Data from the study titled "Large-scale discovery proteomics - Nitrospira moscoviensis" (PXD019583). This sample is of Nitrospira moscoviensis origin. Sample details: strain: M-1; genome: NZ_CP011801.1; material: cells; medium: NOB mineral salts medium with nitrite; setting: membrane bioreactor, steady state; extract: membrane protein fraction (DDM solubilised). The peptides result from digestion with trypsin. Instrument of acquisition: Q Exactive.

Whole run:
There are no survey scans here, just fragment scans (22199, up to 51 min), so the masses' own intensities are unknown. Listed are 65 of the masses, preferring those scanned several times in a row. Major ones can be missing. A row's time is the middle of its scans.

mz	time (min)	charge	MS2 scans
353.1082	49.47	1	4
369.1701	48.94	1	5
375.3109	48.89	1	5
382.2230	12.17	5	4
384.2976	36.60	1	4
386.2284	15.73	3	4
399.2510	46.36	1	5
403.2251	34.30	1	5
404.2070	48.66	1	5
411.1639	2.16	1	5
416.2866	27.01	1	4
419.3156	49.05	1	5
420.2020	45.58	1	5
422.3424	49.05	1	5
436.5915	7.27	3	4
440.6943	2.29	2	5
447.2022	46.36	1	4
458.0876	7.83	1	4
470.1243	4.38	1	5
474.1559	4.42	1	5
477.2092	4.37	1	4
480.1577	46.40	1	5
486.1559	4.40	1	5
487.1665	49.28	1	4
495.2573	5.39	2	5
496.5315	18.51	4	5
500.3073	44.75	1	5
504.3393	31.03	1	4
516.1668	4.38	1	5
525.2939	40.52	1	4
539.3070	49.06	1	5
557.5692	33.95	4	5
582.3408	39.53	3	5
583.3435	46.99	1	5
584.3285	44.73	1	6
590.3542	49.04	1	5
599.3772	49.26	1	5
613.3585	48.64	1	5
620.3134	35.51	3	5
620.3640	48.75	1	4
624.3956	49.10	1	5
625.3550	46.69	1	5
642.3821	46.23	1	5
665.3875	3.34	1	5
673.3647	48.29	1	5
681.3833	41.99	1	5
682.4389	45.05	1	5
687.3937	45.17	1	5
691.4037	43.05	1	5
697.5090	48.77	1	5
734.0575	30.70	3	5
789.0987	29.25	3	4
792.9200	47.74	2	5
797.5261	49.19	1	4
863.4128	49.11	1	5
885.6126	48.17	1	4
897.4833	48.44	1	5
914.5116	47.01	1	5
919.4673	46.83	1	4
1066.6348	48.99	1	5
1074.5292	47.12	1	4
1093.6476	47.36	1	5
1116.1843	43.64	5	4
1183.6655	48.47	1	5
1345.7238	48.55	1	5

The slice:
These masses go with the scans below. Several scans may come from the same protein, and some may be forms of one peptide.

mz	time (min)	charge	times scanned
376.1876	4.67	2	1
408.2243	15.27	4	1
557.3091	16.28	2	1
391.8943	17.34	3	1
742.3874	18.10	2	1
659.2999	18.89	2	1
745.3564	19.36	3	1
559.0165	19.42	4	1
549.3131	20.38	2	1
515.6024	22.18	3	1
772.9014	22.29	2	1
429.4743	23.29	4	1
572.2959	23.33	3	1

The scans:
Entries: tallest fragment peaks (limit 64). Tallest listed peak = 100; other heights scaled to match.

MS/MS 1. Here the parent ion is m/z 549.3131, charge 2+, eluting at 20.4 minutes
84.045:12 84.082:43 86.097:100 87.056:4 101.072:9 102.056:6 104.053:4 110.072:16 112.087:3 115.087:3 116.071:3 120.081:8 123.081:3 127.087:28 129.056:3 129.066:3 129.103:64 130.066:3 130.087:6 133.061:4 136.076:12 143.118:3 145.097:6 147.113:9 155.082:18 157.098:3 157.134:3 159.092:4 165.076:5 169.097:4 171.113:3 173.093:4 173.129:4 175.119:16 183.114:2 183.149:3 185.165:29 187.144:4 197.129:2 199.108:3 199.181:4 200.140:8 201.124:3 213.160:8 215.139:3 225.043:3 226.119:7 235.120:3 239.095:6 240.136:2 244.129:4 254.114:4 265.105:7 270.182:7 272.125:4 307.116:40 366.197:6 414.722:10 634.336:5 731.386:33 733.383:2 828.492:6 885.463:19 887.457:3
Peak annotations:
86.097 Imm-L/I
104.053 Imm-M
112.087 Imm-R-NH3
175.119 y1
185.165 a2
213.160 b2
270.182 b3
366.197 y7++
414.722 y8++
634.336 y6
731.386 y7
885.463 y9
Ranked matches:
#1 IVGPPGSAMLR: 99%

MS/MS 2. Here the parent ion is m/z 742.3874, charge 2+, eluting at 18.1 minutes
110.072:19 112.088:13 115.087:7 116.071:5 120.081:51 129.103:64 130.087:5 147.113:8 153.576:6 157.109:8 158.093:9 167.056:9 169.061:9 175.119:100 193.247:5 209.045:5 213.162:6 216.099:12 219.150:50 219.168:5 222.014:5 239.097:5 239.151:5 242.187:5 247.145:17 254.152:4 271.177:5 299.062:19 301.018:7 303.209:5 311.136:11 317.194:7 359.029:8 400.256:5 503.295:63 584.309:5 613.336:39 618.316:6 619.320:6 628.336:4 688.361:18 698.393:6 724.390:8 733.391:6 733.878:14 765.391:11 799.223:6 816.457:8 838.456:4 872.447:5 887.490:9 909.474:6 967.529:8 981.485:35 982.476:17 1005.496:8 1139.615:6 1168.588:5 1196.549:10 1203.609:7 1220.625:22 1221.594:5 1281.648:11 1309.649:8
Peak annotations:
112.088 Imm-R-NH3
120.081 Imm-F
157.109 y1-H2O
158.093 y1-NH3
175.119 y1
216.099 internal-SQ
219.150 a2
247.145 b2
271.177 y2-NH3
503.295 y5
618.316 y6
619.320 y11++
733.391 precursor-H2O++
733.878 precursor-NH3++
765.391 y7
981.485 b8
1309.649 b12
Ranked matches:
#1 FVSQTRFDGSALR: 99%

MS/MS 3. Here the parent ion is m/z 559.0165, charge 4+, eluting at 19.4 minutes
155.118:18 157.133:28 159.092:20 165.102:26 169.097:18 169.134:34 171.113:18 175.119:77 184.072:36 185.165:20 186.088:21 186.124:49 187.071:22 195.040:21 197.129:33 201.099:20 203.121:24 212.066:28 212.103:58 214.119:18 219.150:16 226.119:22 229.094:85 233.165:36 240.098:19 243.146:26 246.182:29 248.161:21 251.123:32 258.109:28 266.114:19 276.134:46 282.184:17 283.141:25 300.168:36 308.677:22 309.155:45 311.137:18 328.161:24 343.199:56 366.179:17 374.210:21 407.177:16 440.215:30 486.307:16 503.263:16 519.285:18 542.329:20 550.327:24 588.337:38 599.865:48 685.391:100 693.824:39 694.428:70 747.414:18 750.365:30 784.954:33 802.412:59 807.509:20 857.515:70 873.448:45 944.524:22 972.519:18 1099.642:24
Peak annotations:
175.119 y1
201.099 a2
212.066 b2-NH3
229.094 b2
300.168 a3
311.137 b3-NH3
328.161 b3
374.210 y6++
693.824 y12++
747.414 y6
750.365 y13++
Ranked matches:
#1 NNVMFQIANHSDDSTVRER: 90%

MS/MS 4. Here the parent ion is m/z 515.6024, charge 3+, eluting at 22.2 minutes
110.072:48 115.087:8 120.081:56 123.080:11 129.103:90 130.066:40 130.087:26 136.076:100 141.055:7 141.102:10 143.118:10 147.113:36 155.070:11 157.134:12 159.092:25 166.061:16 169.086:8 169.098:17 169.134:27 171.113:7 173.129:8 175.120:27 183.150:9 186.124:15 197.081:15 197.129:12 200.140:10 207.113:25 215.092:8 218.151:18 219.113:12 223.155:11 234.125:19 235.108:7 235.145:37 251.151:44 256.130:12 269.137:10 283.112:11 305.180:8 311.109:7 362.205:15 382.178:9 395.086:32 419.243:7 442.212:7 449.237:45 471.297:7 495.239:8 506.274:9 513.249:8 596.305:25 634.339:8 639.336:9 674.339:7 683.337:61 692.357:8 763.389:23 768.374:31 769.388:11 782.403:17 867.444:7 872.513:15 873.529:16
Peak annotations:
110.072 Imm-H
120.081 Imm-F
129.103 y1-H2O
130.087 y1-NH3
147.113 y1
159.092 Imm-W
200.140 y2-H2O
218.151 y2
223.155 a2
251.151 b2
256.130 internal-PAS
305.180 y3
362.205 y4
419.243 b4
442.212 internal-PASW
449.237 y5
506.274 b5
513.249 internal-PASWA
596.305 y6
674.339 b6-H2O
683.337 y7
692.357 b6
763.389 b7
782.403 y8
Ranked matches:
#1 LHPASWAVSFSGSAK: 99%

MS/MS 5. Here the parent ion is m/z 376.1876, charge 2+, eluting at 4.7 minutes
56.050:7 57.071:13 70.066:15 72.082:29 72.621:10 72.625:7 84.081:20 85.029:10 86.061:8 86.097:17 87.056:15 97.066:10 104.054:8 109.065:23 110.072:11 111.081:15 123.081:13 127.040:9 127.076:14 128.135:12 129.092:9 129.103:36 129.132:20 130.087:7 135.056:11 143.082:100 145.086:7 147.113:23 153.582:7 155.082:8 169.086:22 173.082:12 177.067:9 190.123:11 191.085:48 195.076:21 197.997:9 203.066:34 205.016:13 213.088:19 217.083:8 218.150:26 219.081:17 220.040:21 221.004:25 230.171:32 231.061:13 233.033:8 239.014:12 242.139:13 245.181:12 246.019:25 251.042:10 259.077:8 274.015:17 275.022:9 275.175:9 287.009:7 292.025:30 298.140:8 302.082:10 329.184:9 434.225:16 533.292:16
Peak annotations:
72.082 Imm-V
84.081 Imm-K-NH3
104.054 Imm-M
129.103 y1-H2O
130.087 y1-NH3
147.113 y1
191.085 a2
218.150 y2
219.081 b2
329.184 y3-H2O
434.225 y4
533.292 y5
Ranked matches:
#1 SMVSEAK: 95%

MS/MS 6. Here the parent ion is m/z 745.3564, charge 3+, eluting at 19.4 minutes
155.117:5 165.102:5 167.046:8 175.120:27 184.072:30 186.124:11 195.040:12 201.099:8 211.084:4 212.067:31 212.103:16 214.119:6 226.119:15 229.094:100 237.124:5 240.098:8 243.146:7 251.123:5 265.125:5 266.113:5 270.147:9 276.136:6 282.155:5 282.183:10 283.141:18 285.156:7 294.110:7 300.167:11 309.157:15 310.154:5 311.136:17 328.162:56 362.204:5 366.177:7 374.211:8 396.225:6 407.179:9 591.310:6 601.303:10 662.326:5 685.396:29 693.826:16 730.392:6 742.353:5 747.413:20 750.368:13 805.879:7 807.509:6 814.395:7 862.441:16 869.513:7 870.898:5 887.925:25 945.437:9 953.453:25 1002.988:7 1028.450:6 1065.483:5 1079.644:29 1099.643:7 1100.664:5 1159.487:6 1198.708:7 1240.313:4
Peak annotations:
175.120 y1
186.124 internal-NV-CO
201.099 a2
211.084 b2-H2O
212.067 b2-NH3
214.119 internal-NV
229.094 b2
276.136 internal-FQ
300.167 a3
310.154 b3-H2O
311.136 b3-NH3
328.162 b3
374.211 y6++
407.179 internal-MFQ
693.826 y12++
730.392 y6-NH3
747.413 y6
750.368 y13++
805.879 y14-NH3++
814.395 y14++
862.441 y7
887.925 y15++
953.453 y16++
1002.988 y17++
Ranked matches:
#1 NNVMFQIANHSDDSTVRER at M+1: 99%

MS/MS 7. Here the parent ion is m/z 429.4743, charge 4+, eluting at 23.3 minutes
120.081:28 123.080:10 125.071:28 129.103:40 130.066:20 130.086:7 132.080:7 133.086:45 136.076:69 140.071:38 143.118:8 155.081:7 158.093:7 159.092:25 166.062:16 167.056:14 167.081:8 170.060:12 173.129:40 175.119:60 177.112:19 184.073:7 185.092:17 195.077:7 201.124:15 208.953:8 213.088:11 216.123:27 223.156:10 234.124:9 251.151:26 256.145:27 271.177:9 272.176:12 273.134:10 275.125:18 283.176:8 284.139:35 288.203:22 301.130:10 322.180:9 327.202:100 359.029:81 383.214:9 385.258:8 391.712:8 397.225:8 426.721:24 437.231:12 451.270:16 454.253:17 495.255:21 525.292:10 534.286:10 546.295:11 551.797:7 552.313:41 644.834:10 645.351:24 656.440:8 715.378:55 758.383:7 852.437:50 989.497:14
Peak annotations:
136.076 Imm-Y
158.093 y1-NH3
159.092 Imm-W
175.119 y1
213.088 b2-H2O
271.177 y2-NH3
288.203 y2
397.225 internal-PWI
426.721 y6++
437.231 internal-WIH
451.270 y3
495.255 y7++
534.286 internal-PWIH
551.797 y8++
552.313 y4
644.834 y9++
715.378 y5
852.437 y6
989.497 y7
Ranked matches:
#1 ETVPWIHHYTYLR: 99%

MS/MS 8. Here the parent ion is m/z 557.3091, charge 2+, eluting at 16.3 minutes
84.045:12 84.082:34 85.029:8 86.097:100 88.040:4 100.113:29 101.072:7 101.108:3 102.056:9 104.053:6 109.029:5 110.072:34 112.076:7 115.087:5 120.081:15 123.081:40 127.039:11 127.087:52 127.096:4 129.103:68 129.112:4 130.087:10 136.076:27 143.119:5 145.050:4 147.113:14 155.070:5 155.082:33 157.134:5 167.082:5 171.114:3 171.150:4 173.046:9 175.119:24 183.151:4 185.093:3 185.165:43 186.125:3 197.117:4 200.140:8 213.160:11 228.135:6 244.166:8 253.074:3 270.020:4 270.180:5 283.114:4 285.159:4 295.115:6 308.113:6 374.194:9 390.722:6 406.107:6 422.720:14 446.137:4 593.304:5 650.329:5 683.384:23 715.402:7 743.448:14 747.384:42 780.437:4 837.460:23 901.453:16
Relative to scan 1, this peptide measures about 15.99 Da heavier. Recurring here: scan 1's b2, b3 and y1. Shifted by that mass, divided by the ion's charge: scan 1's y6 to 650.329, y7 to 747.384, y7++ to 374.194, y8++ to 422.720, y9 to 901.453.
Peak annotations:
86.097 Imm-L/I
104.053 Imm-M
129.112 Imm-R
175.119 y1
185.165 a2
213.160 b2
270.180 b3
374.194 y7++
390.722 y8-CH4SO++
422.720 y8++
593.304 y5
650.329 y6
683.384 y7-CH4SO
747.384 y7
780.437 y8-CH4SO
837.460 y9-CH4SO
901.453 y9
Ranked matches:
#1 IVGPPGSAM(+15.99)LR: 99%

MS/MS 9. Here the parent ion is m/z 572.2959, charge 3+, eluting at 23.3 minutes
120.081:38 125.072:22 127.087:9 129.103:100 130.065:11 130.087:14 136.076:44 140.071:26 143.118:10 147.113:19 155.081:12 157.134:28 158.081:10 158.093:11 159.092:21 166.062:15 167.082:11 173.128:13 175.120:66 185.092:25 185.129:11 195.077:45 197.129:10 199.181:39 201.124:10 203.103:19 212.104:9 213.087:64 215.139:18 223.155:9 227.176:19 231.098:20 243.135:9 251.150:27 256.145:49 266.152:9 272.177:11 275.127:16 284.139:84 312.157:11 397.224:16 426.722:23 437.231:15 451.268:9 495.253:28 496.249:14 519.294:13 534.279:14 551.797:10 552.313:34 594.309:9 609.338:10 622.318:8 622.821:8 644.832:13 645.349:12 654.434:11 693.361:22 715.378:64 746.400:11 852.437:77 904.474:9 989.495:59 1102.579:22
Same neutral mass as scan 7, in a different charge state and at about the same time. The peaks in common include scan 7's y4, y5, y6, y6++, y7, y7++, y8++ and y9++.
Peak annotations:
136.076 Imm-Y
158.093 y1-NH3
159.092 Imm-W
173.128 internal-TV-CO
175.120 y1
197.129 internal-VP
201.124 internal-TV
203.103 a2
213.087 b2-H2O
223.155 internal-IH-CO
231.098 b2
251.150 internal-IH
256.145 internal-PW-CO
275.127 internal-HH
284.139 internal-PW
312.157 b3-H2O
397.224 internal-PWI
426.722 y6++
437.231 internal-WIH
451.268 y3
495.253 y7++
534.279 internal-PWIH
551.797 y8++
552.313 y4
644.832 y9++
693.361 y10++
715.378 y5
852.437 y6
989.495 y7
1102.579 y8
Ranked matches:
#1 ETVPWIHHYTYLR: 99%

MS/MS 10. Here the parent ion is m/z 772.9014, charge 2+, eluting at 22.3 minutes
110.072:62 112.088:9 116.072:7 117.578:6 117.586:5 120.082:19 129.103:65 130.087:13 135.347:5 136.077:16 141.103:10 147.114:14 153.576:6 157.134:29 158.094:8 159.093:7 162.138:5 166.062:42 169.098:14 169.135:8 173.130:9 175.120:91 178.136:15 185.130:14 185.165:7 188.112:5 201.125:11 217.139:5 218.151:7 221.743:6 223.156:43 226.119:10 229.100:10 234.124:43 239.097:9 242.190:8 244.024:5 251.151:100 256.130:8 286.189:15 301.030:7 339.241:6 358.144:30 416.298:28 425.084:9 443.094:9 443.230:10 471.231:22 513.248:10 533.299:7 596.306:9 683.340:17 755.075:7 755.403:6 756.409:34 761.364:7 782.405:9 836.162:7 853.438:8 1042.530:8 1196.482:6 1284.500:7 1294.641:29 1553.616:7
The same neutral mass as scan 4, in a different charge state and at about the same time. Recurring here: that scan's b2, y1, y2, y6, y7 and y8.
Peak annotations:
110.072 Imm-H
120.082 Imm-F
129.103 y1-H2O
130.087 y1-NH3
147.114 y1
159.093 Imm-W
201.125 y2-NH3
218.151 y2
223.156 a2
251.151 b2
256.130 internal-PAS
513.248 internal-PASWA
596.306 y6
683.340 y7
782.405 y8
853.438 y9
1294.641 y13
Ranked matches:
#1 LHPASWAVSFSGSAK: 99%

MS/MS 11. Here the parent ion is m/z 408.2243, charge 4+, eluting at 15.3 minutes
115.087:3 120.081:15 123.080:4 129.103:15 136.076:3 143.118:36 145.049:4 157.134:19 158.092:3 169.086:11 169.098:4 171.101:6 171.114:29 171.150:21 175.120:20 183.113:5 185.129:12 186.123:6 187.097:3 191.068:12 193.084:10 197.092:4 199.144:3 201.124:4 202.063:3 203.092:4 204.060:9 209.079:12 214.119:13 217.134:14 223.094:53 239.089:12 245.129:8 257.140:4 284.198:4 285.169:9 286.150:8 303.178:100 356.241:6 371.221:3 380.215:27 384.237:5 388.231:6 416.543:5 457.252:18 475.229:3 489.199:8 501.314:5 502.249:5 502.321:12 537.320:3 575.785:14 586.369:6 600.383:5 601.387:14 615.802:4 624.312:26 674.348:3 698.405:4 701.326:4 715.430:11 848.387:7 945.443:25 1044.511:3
Peak annotations:
120.081 Imm-F
157.134 a2
158.092 y1-NH3
175.120 y1
185.129 b2
284.198 b3
285.169 y2-H2O
286.150 y2-NH3
303.178 y2
380.215 y6++
416.543 y10+++
457.252 internal-DKRG
475.229 y4
489.199 internal-PFED
502.249 y8++
575.785 y9++
615.802 y10-NH3++
624.312 y10++
Ranked matches:
#1 IAVVPFEDKRGDQR: 99%

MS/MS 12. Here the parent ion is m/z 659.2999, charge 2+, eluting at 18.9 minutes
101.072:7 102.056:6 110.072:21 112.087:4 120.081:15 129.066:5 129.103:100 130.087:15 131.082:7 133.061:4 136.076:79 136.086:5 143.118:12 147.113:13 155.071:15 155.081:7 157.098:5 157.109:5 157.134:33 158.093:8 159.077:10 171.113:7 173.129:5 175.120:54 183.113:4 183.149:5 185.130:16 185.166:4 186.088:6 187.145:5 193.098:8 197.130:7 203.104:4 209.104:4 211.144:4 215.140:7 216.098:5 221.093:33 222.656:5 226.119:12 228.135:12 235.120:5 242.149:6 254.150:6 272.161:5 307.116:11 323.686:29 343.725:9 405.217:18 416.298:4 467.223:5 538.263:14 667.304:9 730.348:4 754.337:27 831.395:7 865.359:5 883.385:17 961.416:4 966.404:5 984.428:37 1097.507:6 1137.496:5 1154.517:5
Peak annotations:
102.056 Imm-E
112.087 Imm-R-NH3
136.076 Imm-Y
157.109 y1-H2O
158.093 y1-NH3
175.120 y1
193.098 a2
221.093 b2
254.150 internal-GLT-H2O
272.161 internal-GLT
467.223 y3
538.263 y4
667.304 y5
754.337 y6
865.359 y7-H2O
883.385 y7
966.404 y8-H2O
984.428 y8
1097.507 y9
1137.496 y10-NH3
1154.517 y10
Ranked matches:
#1 YGLTESEAYER: 90%

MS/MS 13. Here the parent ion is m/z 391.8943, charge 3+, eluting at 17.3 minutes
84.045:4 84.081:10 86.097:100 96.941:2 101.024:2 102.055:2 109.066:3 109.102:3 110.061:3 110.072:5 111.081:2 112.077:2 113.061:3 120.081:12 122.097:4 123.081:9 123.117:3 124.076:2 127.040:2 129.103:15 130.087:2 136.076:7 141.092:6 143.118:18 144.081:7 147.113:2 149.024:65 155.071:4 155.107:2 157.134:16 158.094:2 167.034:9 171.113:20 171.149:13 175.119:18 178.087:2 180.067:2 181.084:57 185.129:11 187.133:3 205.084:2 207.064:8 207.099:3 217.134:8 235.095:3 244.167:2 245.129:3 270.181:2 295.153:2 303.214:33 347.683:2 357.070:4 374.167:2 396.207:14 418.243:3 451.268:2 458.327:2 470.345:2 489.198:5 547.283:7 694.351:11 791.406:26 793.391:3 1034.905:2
Relative to scan 11, the neutral mass is about 456.21 Da lighter. The peaks in common include that scan's b2 and y1. Moved by the same mass, divided by the ion's charge: scan 11's y9++ to 347.683 (y5++ here), y10++ to 396.207 (y6++ here).
Peak annotations:
84.045 Imm-E-H2O
84.081 Imm-K-NH3
86.097 Imm-L/I
102.055 Imm-E
120.081 Imm-F
143.118 internal-AV-CO
157.134 a2
158.094 y1-NH3
171.113 internal-AV
175.119 y1
185.129 b2
217.134 internal-PF-CO
245.129 internal-PF
270.181 internal-AVV
303.214 y2
347.683 y5++
396.207 y6++
418.243 y3
489.198 internal-PFED
547.283 y4
694.351 y5
791.406 y6
Ranked matches:
#1 IAVVPFEDKR: 99%

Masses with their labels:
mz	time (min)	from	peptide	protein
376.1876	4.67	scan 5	SMVSEAK	Uncharacterized protein (A0A0K2G8Z6)
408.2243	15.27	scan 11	IAVVPFEDKRGDQR	Lipoprotein (A0A0K2GHT1)
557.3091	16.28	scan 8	IVGPPGSAM(+15.99)LR	Uncharacterized protein (A0A0K2G8Z6)
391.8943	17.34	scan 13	IAVVPFEDKR	Lipoprotein (A0A0K2GHT1)
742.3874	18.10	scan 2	FVSQTRFDGSALR	Lipoprotein (A0A0K2GAH5)
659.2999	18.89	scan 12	YGLTESEAYER	Uncharacterized protein (A0A0K2G8Z6)
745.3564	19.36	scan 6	NNVMFQIANHSDDSTVRER at M+1	Lipoprotein (A0A0K2GHT1)
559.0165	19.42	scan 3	NNVMFQIANHSDDSTVRER	Lipoprotein (A0A0K2GHT1)
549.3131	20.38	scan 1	IVGPPGSAMLR	Uncharacterized protein (A0A0K2G8Z6)
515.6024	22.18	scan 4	LHPASWAVSFSGSAK	Uncharacterized protein (A0A0K2G8Z6)
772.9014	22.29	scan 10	LHPASWAVSFSGSAK	Uncharacterized protein (A0A0K2G8Z6)
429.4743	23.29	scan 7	ETVPWIHHYTYLR	Uncharacterized protein (A0A0K2G8Z6)
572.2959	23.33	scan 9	ETVPWIHHYTYLR	Uncharacterized protein (A0A0K2G8Z6)

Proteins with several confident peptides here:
- Scans 1, 4, 5, 7, 8, 9, 10 and 12: 5 peptides of Uncharacterized protein (NITMOv2_1004, A0A0K2G8Z6). These scans cover residues 237-254, 400-412, 748-758 and 771-785 of its 1050 residues.
- Scans 3, 6, 11 and 13: 3 peptides of Lipoprotein (NITMOv2_4015, A0A0K2GHT1). These scans cover residues 46-59 and 139-157 of its 203 residues.